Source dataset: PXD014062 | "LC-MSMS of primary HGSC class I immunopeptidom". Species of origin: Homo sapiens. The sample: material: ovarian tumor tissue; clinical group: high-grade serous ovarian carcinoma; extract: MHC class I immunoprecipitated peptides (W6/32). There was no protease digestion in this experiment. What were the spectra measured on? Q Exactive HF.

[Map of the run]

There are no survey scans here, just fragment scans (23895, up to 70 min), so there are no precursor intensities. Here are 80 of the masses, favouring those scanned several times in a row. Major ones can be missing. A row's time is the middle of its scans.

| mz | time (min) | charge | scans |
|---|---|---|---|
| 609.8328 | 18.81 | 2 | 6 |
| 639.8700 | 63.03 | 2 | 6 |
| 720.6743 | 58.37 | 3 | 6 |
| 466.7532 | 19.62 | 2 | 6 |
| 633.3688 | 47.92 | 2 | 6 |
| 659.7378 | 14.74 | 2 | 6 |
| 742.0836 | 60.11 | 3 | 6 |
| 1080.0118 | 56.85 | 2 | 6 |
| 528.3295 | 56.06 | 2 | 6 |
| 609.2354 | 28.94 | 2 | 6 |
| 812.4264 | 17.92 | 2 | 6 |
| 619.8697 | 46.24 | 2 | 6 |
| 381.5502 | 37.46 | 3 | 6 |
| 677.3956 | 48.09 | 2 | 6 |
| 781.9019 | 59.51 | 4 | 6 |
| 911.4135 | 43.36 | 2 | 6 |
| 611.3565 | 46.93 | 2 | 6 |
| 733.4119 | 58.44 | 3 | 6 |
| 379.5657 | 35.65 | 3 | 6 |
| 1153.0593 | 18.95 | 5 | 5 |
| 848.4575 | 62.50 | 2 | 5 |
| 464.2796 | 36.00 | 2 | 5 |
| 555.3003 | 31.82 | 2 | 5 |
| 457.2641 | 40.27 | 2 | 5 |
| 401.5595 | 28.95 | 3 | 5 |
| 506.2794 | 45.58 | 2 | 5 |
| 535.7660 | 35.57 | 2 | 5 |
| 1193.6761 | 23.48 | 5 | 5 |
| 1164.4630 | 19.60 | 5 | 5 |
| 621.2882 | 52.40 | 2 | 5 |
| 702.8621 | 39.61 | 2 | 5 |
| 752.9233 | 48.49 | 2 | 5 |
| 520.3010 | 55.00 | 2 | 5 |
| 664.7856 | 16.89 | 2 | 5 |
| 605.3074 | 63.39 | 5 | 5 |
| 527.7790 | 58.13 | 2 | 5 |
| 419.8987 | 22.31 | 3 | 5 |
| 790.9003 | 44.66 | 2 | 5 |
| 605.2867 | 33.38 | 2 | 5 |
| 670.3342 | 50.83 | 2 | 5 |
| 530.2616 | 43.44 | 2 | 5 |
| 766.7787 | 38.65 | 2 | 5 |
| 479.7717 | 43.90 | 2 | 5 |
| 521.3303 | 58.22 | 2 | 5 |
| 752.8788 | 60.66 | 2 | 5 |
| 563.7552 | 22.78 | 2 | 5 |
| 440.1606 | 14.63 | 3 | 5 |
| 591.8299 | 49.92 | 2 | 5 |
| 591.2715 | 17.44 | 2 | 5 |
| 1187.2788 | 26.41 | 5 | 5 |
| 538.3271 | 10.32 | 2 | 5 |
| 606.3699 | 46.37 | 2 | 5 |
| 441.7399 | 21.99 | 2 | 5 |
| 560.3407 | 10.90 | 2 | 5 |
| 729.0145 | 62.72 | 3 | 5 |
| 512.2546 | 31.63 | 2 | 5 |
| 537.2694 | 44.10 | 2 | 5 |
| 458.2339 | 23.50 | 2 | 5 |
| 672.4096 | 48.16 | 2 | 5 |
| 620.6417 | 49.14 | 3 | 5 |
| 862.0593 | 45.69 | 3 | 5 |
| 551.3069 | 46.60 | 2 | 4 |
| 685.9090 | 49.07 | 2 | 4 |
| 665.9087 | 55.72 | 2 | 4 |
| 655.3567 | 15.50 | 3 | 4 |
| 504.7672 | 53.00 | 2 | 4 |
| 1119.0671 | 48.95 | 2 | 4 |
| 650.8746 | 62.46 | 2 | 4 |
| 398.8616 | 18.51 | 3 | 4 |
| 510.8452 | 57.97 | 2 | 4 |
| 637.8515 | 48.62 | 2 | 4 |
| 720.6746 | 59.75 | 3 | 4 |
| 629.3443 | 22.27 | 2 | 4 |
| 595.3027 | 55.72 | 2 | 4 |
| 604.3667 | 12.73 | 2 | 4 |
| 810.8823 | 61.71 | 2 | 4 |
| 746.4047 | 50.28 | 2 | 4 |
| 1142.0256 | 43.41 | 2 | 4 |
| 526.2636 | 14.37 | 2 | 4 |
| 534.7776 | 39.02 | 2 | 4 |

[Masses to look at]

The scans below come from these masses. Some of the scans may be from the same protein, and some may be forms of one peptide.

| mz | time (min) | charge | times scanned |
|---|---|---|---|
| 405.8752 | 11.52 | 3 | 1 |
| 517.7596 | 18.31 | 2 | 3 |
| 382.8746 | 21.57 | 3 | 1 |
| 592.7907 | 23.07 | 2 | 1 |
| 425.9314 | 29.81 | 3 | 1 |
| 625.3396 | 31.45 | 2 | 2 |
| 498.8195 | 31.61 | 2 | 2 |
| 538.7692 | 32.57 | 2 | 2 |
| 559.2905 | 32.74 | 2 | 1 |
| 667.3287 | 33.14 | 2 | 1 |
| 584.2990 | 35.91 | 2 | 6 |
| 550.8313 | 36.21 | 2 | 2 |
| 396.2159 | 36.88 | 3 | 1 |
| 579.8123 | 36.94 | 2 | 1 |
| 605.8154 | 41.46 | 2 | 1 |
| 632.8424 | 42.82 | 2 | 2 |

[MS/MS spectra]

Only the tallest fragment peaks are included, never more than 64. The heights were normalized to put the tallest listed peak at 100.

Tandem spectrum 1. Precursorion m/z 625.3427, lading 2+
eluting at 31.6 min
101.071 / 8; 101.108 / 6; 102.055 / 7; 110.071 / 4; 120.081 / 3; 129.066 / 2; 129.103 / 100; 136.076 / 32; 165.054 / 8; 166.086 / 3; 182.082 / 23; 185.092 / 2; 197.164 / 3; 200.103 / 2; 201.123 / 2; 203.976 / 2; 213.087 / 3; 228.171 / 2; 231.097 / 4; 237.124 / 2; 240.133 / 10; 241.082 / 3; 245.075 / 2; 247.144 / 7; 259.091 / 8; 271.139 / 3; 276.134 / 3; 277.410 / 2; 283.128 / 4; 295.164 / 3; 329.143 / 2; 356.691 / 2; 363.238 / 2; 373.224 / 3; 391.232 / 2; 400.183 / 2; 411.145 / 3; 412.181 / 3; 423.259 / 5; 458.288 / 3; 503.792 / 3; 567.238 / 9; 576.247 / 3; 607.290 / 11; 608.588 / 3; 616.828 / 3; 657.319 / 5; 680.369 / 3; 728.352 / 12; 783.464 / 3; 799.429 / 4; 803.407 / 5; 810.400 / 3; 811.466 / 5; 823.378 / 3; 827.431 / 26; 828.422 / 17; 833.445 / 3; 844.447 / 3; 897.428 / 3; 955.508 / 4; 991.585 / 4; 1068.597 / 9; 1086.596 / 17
Suggested sequence: KEAAQEAVKLY (99%)
Fragment assignments: [(101.071, "immonium Q"), (101.108, "a1"), (102.055, "immonium E"), (136.076, "immonium Y"), (182.082, "y1"), (240.133, "b2-H2O"), (271.139, "AAQ internal"), (295.164, "y2"), (329.143, "AQE internal"), (400.183, "EAAQ internal"), (423.259, "y3"), (616.828, "precursor-NH3++"), (657.319, "b6"), (728.352, "b7"), (799.429, "a8"), (810.400, "b8-NH3"), (827.431, "b8"), (833.445, "y7-NH3"), (955.508, "b9"), (1068.597, "b10")]

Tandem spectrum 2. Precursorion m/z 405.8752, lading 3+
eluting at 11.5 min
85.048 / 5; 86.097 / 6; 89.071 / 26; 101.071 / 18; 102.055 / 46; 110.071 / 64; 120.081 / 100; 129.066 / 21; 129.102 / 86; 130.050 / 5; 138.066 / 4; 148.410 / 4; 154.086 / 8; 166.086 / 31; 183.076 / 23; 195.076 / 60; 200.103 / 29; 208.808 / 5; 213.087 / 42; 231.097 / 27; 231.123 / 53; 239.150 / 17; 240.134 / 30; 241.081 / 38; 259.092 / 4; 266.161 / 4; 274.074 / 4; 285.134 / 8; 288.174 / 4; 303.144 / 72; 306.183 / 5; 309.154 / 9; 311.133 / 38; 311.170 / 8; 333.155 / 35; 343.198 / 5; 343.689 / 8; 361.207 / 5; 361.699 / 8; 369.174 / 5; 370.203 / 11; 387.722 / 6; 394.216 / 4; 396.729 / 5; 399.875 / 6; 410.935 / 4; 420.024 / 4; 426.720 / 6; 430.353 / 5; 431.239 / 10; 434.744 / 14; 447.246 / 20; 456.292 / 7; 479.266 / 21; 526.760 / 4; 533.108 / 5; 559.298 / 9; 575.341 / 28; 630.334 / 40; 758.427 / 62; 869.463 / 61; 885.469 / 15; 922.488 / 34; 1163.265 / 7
Suggested sequence: EEAQKAQKHF (99%)
Fragment assignments: [(101.071, "immonium Q"), (102.055, "a1"), (110.071, "immonium H"), (120.081, "immonium F"), (166.086, "y1"), (200.103, "AQ internal"), (231.097, "a2"), (241.081, "b2-H2O"), (259.092, "b2"), (266.161, "KH internal"), (285.134, "b5-NH3++"), (303.144, "y2"), (394.216, "QKH internal"), (399.875, "precursor-H2O+++"), (431.239, "y3"), (456.292, "KAQK internal"), (479.266, "y8++"), (559.298, "y4"), (630.334, "y5"), (758.427, "y6"), (869.463, "y7-NH3")]

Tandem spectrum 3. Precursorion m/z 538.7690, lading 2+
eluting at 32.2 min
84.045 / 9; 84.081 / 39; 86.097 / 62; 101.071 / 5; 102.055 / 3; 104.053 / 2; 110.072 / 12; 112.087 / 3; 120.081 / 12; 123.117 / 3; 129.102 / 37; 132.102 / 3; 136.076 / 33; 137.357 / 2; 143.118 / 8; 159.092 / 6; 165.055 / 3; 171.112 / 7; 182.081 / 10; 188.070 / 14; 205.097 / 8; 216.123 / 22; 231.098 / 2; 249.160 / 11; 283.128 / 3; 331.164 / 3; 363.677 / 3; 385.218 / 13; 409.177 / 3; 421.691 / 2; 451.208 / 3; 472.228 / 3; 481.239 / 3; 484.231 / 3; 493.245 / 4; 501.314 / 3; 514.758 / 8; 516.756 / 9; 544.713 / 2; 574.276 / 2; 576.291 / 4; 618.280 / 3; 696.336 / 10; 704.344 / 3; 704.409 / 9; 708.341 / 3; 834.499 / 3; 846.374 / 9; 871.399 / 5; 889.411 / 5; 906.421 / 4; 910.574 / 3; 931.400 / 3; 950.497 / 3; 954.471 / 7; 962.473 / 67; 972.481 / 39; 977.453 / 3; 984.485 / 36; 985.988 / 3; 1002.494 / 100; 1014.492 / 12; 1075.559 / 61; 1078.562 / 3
Suggested sequence: VAAMQSRQW (55%)
Fragment assignments: [(84.045, "immonium Q-NH3"), (101.071, "immonium Q"), (104.053, "immonium M"), (112.087, "immonium R-NH3"), (143.118, "a2"), (159.092, "immonium W"), (171.112, "b2"), (205.097, "y1"), (472.228, "y3-NH3"), (576.291, "y4"), (704.344, "y5"), (906.421, "y7"), (977.453, "y8")]

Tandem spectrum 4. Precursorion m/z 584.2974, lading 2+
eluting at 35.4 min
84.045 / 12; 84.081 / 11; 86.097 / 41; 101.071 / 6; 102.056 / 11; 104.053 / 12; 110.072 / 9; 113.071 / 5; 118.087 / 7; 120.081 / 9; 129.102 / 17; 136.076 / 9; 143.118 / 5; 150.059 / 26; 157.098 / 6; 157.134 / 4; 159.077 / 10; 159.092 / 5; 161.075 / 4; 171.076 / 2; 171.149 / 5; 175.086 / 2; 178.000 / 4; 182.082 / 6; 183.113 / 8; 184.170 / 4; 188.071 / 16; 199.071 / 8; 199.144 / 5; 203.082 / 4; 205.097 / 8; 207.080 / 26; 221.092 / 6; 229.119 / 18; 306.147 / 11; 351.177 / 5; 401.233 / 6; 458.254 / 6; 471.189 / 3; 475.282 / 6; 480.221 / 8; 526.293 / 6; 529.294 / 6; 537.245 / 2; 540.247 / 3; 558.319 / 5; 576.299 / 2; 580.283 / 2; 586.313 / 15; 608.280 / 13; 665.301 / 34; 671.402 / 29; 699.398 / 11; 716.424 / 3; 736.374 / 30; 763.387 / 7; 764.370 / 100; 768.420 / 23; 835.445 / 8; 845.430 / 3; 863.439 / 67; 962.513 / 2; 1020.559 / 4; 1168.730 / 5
Suggested sequence: VGGHEGAGVVVGM-[Amidated] (90%)
Fragment assignments: [(84.045, "immonium E-H2O"), (102.056, "immonium E"), (104.053, "immonium M"), (110.072, "immonium H"), (129.102, "a2"), (157.098, "b2"), (351.177, "b4"), (480.221, "b5"), (537.245, "b6"), (580.283, "a7"), (608.280, "b7"), (665.301, "b8"), (736.374, "a9"), (764.370, "b9"), (835.445, "a10"), (845.430, "b10-H2O"), (863.439, "b10"), (962.513, "b11")]

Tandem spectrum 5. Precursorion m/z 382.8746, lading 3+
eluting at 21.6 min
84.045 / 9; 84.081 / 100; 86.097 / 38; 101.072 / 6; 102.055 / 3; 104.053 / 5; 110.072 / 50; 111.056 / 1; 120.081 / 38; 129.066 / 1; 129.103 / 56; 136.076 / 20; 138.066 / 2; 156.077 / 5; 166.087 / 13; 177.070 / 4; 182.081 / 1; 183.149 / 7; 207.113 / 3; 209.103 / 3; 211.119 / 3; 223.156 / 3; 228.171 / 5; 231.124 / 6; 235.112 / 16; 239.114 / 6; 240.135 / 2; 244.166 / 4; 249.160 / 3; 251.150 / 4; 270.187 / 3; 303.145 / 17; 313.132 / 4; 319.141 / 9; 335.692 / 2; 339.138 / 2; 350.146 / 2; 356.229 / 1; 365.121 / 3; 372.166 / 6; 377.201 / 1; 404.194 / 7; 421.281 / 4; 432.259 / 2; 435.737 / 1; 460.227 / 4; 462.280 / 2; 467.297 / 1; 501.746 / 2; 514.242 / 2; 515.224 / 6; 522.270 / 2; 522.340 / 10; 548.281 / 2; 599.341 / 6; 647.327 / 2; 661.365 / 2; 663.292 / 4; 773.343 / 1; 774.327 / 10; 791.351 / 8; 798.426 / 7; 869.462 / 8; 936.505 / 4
Suggested sequence: KVKQMQTHF (99%)
Fragment assignments: [(84.045, "immonium Q-NH3"), (84.081, "immonium K-NH3"), (101.072, "immonium Q"), (104.053, "immonium M"), (110.072, "immonium H"), (120.081, "immonium F"), (166.087, "y1"), (228.171, "b2"), (303.145, "y2"), (356.229, "VKQ internal"), (377.201, "precursor-NH3+++"), (404.194, "y3"), (460.227, "y7++"), (467.297, "b4-NH3"), (514.242, "y4-H2O"), (515.224, "y4-NH3"), (663.292, "y5"), (773.343, "y6-H2O"), (774.327, "y6-NH3"), (791.351, "y6")]

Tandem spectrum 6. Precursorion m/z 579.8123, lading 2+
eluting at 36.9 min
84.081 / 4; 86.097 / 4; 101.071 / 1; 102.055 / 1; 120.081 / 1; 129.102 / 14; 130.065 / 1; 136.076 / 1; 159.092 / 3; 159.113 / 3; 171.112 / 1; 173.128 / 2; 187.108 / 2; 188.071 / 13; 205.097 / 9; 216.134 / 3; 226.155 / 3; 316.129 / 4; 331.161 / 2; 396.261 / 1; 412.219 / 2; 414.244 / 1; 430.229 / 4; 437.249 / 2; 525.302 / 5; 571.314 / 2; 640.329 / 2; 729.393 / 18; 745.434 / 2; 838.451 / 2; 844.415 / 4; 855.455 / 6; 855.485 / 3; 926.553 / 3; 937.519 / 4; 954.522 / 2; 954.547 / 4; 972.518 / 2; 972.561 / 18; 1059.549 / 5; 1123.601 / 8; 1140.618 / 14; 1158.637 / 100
Suggested sequence: VSKDPKGLEW (99%)
Fragment assignments: [(84.081, "immonium K-NH3"), (86.097, "immonium L/I"), (102.055, "immonium E"), (159.092, "immonium W"), (159.113, "a2"), (187.108, "b2"), (205.097, "y1"), (316.129, "y2-H2O"), (331.161, "SKD internal"), (396.261, "PKGL internal"), (412.219, "b4-H2O"), (430.229, "b4"), (525.302, "PKGLE internal"), (729.393, "y6"), (844.415, "y7"), (954.522, "b9"), (972.518, "y8"), (1059.549, "y9")]

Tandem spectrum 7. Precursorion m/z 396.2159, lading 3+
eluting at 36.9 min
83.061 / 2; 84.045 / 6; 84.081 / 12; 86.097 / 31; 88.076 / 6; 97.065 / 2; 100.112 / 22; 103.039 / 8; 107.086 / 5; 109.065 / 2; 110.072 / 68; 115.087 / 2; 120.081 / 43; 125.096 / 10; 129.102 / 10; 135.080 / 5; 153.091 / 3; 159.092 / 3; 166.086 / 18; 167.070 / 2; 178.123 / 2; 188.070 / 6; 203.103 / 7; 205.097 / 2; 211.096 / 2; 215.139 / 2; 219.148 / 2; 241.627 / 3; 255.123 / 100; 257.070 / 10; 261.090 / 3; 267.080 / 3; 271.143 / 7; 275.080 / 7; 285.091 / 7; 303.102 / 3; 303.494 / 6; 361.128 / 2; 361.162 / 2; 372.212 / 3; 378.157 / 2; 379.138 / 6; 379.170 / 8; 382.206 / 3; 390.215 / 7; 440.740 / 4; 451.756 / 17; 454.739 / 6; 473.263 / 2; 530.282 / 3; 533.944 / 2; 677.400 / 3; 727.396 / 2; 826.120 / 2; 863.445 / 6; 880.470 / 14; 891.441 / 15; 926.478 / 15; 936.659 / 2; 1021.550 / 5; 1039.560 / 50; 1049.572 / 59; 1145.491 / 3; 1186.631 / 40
Suggested sequence: HSREIRELF (99%)
Fragment assignments: [(84.045, "immonium E-H2O"), (86.097, "immonium L/I"), (110.072, "immonium H"), (120.081, "immonium F"), (166.086, "y1"), (390.215, "b6++"), (454.739, "b7++"), (473.263, "y7-NH3++"), (677.400, "y5"), (891.441, "b7-NH3"), (1021.550, "b8"), (1049.572, "y8"), (1186.631, "precursor")]

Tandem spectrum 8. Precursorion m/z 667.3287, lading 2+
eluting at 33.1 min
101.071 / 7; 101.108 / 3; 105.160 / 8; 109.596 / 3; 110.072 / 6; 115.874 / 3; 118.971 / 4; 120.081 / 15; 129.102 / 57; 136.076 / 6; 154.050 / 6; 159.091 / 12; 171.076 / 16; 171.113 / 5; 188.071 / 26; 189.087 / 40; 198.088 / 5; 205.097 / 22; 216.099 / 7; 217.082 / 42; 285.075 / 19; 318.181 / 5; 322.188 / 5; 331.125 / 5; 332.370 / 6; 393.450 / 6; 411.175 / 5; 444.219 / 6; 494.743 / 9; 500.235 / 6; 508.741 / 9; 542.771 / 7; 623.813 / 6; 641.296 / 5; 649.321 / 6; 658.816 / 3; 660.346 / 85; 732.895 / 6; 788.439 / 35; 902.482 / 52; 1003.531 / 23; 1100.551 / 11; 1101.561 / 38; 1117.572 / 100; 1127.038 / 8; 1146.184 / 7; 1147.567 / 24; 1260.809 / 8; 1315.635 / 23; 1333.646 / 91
Suggested sequence: SENTNKGRELW (99%)
Fragment assignments: [(101.108, "immonium K"), (159.091, "immonium W"), (189.087, "a2"), (198.088, "NT-H2O internal"), (205.097, "y1"), (216.099, "NT internal"), (217.082, "b2"), (318.181, "y2"), (331.125, "b3"), (444.219, "b8++"), (508.741, "b9++"), (623.813, "y10++"), (658.816, "precursor-NH3++"), (660.346, "y5"), (788.439, "y6"), (902.482, "y7"), (1003.531, "y8"), (1100.551, "y9-NH3"), (1117.572, "y9"), (1333.646, "precursor")]

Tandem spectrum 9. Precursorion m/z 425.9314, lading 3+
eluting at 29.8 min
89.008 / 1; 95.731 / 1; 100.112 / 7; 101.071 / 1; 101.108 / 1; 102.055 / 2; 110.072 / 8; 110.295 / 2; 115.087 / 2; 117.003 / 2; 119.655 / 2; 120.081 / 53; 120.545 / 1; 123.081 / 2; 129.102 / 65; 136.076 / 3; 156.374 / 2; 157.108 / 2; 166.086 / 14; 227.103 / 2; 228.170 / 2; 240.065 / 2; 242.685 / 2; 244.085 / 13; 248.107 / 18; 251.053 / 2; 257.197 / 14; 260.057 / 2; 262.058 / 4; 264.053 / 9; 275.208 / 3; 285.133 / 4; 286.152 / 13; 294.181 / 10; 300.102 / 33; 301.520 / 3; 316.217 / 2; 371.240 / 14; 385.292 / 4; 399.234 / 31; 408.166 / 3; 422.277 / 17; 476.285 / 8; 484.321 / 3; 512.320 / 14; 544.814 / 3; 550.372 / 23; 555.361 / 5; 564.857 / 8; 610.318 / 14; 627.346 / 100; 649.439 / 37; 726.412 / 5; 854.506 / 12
Suggested sequence: RELLDVKKKF (99%)
Fragment assignments: [(101.108, "immonium K"), (102.055, "immonium E"), (120.081, "immonium F"), (166.086, "y1"), (228.170, "VK internal"), (257.197, "KK internal"), (286.152, "b2"), (294.181, "y2"), (371.240, "a3"), (385.292, "KKK internal"), (399.234, "b3"), (422.277, "y3"), (484.321, "a4"), (512.320, "b4"), (550.372, "y4"), (610.318, "b5-NH3"), (627.346, "b5"), (649.439, "y5"), (726.412, "b6"), (854.506, "b7")]

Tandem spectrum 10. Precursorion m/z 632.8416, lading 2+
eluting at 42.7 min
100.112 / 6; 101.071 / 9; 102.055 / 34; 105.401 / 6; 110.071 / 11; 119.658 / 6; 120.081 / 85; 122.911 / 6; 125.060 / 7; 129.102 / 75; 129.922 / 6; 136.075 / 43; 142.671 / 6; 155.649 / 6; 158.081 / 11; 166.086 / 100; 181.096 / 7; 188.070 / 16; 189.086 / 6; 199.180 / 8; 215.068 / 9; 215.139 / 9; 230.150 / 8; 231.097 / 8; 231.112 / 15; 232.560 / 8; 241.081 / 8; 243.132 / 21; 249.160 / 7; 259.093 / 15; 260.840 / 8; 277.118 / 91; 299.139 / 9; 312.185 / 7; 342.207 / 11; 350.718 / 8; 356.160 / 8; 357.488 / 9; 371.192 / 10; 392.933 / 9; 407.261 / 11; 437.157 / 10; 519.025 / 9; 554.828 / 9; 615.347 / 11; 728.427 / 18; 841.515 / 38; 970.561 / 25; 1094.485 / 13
Suggested sequence: KTKEQILEEF (99%)
Fragment assignments: [(101.071, "immonium Q"), (102.055, "immonium E"), (120.081, "immonium F"), (166.086, "y1"), (215.139, "LE-CO internal"), (230.150, "b2"), (231.097, "EE-CO internal"), (241.081, "EE-H2O internal"), (243.132, "LE internal"), (259.093, "EE internal"), (277.118, "y2-H2O"), (371.192, "EQI internal"), (615.347, "b5"), (728.427, "b6"), (841.515, "b7"), (970.561, "b8")]

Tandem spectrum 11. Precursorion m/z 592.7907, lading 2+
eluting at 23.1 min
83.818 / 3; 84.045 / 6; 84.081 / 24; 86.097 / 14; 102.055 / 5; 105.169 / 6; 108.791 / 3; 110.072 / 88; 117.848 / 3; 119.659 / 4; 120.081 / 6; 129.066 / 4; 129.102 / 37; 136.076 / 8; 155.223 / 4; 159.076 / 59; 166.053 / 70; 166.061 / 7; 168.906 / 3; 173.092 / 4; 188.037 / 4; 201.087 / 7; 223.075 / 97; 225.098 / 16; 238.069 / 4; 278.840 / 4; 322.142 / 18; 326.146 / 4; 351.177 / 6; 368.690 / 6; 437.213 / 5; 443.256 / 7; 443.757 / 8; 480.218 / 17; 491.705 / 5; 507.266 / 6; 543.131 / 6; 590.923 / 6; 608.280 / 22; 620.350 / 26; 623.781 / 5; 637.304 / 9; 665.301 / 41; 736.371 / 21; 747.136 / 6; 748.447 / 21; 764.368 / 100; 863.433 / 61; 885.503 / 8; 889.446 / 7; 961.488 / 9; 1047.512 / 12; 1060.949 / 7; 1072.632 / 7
Against scan 4, this peptide measures about 16.99 Da heavier. Shared peaks include scan 4's b4, b5, b7, b8, b9 and b10.
Suggested sequence: VGGHEGAGVVVGM[Oxidation] (99%)
Fragment assignments: [(84.045, "immonium E-H2O"), (102.055, "immonium E"), (110.072, "immonium H"), (129.066, "GA internal"), (129.102, "a2"), (159.076, "y2-CH4SO"), (166.053, "y1"), (223.075, "y2"), (322.142, "y3"), (351.177, "b4"), (480.218, "b5"), (608.280, "b7"), (637.304, "a8"), (665.301, "b8"), (736.371, "a9"), (764.368, "b9"), (863.433, "b10")]
Probable second peptide in the scan: AEVHKLGQRF (2+, m/z 592.83): b2 201.087, b4 437.213, y4 507.266, y5 620.350, y6 748.447, y7 885.503

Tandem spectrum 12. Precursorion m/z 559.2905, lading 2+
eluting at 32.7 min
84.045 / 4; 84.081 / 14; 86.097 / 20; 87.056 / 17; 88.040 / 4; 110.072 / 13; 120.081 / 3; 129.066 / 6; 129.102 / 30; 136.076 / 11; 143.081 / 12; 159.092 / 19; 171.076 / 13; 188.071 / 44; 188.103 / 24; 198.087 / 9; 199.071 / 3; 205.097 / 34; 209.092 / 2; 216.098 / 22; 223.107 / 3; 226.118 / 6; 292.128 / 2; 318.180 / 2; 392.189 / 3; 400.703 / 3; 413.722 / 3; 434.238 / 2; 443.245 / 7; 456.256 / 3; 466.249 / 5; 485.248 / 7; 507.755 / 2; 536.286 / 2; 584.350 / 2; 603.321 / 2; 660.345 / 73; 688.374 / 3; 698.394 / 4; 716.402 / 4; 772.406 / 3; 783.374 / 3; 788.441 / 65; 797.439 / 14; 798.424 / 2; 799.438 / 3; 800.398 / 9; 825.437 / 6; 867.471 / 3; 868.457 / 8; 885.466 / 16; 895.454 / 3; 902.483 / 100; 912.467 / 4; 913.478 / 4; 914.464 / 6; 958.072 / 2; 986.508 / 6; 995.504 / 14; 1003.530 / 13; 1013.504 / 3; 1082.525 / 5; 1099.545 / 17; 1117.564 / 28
Compared with scan 8, this peptide measures about 216.08 Da lighter. Recurring here: that scan's y1, y2, y5, y6, y7 and y8. Shifted by that mass, divided by the ion's charge: scan 8's b9++ to 400.703 (b7++ here).
Suggested sequence: NTNKGRELW (99%)
Fragment assignments: [(84.045, "immonium E-H2O"), (84.081, "immonium K-NH3"), (86.097, "immonium L/I"), (87.056, "a1"), (159.092, "immonium W"), (188.103, "a2"), (198.087, "b2-H2O"), (199.071, "b2-NH3"), (205.097, "y1"), (216.098, "b2"), (318.180, "y2"), (392.189, "b7-NH3++"), (400.703, "b7++"), (456.256, "GREL internal"), (603.321, "y4"), (660.345, "y5"), (772.406, "a7"), (783.374, "b7-NH3"), (788.441, "y6"), (800.398, "b7"), (902.483, "y7"), (913.478, "b8"), (986.508, "y8-NH3"), (1003.530, "y8")]

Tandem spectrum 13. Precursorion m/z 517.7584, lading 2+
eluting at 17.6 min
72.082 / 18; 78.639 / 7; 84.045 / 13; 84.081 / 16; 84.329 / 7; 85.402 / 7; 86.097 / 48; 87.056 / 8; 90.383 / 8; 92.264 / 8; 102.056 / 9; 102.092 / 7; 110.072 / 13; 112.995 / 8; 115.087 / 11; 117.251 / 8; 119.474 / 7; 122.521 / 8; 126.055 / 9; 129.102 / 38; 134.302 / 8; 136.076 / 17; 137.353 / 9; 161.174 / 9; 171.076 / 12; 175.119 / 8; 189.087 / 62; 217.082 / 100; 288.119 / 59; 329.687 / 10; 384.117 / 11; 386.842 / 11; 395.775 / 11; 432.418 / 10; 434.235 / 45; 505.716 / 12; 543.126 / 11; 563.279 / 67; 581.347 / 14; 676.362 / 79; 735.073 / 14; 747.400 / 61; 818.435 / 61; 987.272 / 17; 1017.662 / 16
Suggested sequence: SEAAIEASTR (99%)
Fragment assignments: [(84.045, "immonium E-H2O"), (86.097, "immonium L/I"), (102.056, "immonium E"), (175.119, "y1"), (189.087, "a2"), (217.082, "b2"), (288.119, "b3"), (434.235, "y4"), (563.279, "y5"), (676.362, "y6"), (747.400, "y7"), (818.435, "y8")]

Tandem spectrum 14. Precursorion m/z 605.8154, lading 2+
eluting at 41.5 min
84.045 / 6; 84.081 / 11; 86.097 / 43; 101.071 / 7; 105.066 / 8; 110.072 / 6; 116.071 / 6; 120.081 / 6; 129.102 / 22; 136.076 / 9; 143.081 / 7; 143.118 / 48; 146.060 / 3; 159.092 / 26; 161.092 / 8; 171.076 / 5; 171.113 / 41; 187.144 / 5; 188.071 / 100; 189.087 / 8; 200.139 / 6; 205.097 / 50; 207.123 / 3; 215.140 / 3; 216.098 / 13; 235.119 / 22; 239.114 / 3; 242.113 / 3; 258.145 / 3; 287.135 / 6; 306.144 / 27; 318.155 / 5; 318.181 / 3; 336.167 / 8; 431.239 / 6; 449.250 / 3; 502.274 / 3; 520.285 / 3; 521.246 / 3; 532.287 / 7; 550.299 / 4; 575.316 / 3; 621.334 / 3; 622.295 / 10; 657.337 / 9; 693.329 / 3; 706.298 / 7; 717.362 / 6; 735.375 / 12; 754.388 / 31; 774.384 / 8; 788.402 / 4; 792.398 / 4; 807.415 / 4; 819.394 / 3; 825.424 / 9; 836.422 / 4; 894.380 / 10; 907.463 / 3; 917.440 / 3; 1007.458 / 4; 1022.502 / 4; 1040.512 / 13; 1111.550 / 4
Suggested sequence: VASQAPHTITW (99%)
Fragment assignments: [(84.045, "immonium Q-NH3"), (86.097, "immonium L/I"), (101.071, "immonium Q"), (110.072, "immonium H"), (143.118, "a2"), (159.092, "immonium W"), (171.113, "b2"), (187.144, "TI-CO internal"), (205.097, "y1"), (207.123, "PH-CO internal"), (215.140, "TI internal"), (216.098, "SQ internal"), (235.119, "PH internal"), (239.114, "HT internal"), (258.145, "b3"), (287.135, "ASQ internal"), (306.144, "y2"), (318.155, "PHT-H2O internal"), (336.167, "PHT internal"), (449.250, "PHTI internal"), (550.299, "PHTIT internal"), (657.337, "y5"), (754.388, "y6"), (774.384, "b8-H2O"), (792.398, "b8"), (807.415, "y7-H2O"), (825.424, "y7"), (1022.502, "y9-H2O"), (1040.512, "y9"), (1111.550, "y10")]

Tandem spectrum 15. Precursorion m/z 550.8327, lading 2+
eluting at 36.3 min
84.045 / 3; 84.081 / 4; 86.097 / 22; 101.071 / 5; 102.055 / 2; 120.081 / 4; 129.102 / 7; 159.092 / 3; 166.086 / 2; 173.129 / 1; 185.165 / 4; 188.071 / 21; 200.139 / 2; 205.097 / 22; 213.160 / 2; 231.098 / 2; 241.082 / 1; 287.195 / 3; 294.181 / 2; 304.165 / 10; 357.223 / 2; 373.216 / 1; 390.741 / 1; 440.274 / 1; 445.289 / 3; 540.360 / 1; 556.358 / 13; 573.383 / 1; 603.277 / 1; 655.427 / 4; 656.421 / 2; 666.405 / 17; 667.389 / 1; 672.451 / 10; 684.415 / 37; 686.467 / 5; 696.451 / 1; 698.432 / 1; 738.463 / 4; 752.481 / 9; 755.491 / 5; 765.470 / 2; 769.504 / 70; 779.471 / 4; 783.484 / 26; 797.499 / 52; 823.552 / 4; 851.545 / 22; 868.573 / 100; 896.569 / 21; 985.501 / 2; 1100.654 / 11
Suggested sequence: VTRAKQIVW (98%)
Fragment assignments: [(84.045, "immonium Q-NH3"), (84.081, "immonium K-NH3"), (86.097, "immonium L/I"), (101.071, "immonium Q"), (159.092, "immonium W"), (173.129, "a2"), (205.097, "y1"), (304.165, "y2"), (357.223, "b3"), (390.741, "b7-NH3++"), (440.274, "b8-NH3++"), (556.358, "b5"), (656.421, "a6"), (666.405, "b6-H2O"), (667.389, "b6-NH3"), (684.415, "b6"), (769.504, "a7"), (797.499, "b7"), (868.573, "a8"), (896.569, "b8"), (1100.654, "precursor")]

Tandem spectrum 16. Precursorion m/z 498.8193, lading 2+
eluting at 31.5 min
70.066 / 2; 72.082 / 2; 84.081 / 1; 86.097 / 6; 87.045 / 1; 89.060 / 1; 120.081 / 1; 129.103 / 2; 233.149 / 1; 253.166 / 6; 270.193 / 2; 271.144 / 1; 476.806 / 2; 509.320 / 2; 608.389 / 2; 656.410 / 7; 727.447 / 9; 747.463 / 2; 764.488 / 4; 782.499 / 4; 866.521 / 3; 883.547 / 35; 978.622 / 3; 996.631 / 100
Suggested sequence: IRAPAVRTL (99%)
Fragment assignments: [(70.066, "immonium P"), (72.082, "immonium V"), (86.097, "immonium L/I"), (233.149, "y2"), (253.166, "b2-NH3"), (270.193, "b2"), (509.320, "b5"), (608.389, "b6"), (656.410, "y6"), (727.447, "y7"), (747.463, "b7-NH3"), (764.488, "b7"), (866.521, "y8-NH3"), (883.547, "y8"), (996.631, "precursor")]

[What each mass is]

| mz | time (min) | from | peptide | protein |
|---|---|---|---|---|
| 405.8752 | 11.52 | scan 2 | EEAQKAQKHF | RBM19 |
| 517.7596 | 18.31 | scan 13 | SEAAIEASTR | ADH1 of Saccharomyces cerevisiae, a contaminant |
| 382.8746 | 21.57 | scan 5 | KVKQMQTHF | UACA |
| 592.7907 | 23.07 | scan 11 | VGGHEGAGVVVGM[Oxidation] | ADH1 of Saccharomyces cerevisiae, a contaminant |
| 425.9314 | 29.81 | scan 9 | RELLDVKKKF | UACA |
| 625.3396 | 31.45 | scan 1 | KEAAQEAVKLY | SYNCRIP |
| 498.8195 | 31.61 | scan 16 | IRAPAVRTL | PKP3 |
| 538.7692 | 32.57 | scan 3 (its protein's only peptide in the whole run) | VAAMQSRQW (uncertain) | TMCO3, if the peptide is right (rests on one peptide) |
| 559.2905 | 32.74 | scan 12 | NTNKGRELW | UACA |
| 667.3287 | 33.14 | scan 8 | SENTNKGRELW | UACA |
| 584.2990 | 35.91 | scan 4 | VGGHEGAGVVVGM-[Amidated] | ADH1 of Saccharomyces cerevisiae, a contaminant |
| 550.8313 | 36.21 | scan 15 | VTRAKQIVW | PGK1 |
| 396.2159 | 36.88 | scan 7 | HSREIRELF | RBM19 |
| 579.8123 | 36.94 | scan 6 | VSKDPKGLEW | PKP3 |
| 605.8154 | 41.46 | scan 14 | VASQAPHTITW | HSPG2 |
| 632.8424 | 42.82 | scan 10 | KTKEQILEEF | SYNCRIP |

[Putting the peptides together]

- Scans 1 and 10: 2 peptides of Heterogeneous nuclear ribonucleoprotein Q (SYNCRIP, O60506). These scans cover residues 213-223 and 254-263 of its 623 residues.
- Scans 2 and 7: 2 peptides of Probable RNA-binding protein 19 (RBM19, Q9Y4C8). These scans cover residues 53-62 and 844-852 of its 960 residues.
- Scans 4, 11 and 13: 2 peptides of Alcohol dehydrogenase 1 (ADH1, P00330, Saccharomyces cerevisiae), a common contaminant. These scans cover residues 64-76 and 249-258 of its 348 residues.
- Scans 5, 8, 9 and 12: 4 peptides of Uveal autoantigen with coiled-coil domains and ankyrin repeats (UACA, Q9BZF9). These scans cover residues 256-266, 512-520 and 881-890 of its 1416 residues.
- Scans 6 and 16: 2 peptides of Plakophilin-3 (PKP3, Q9Y446). These scans cover residues 243-251 and 592-601 of its 797 residues.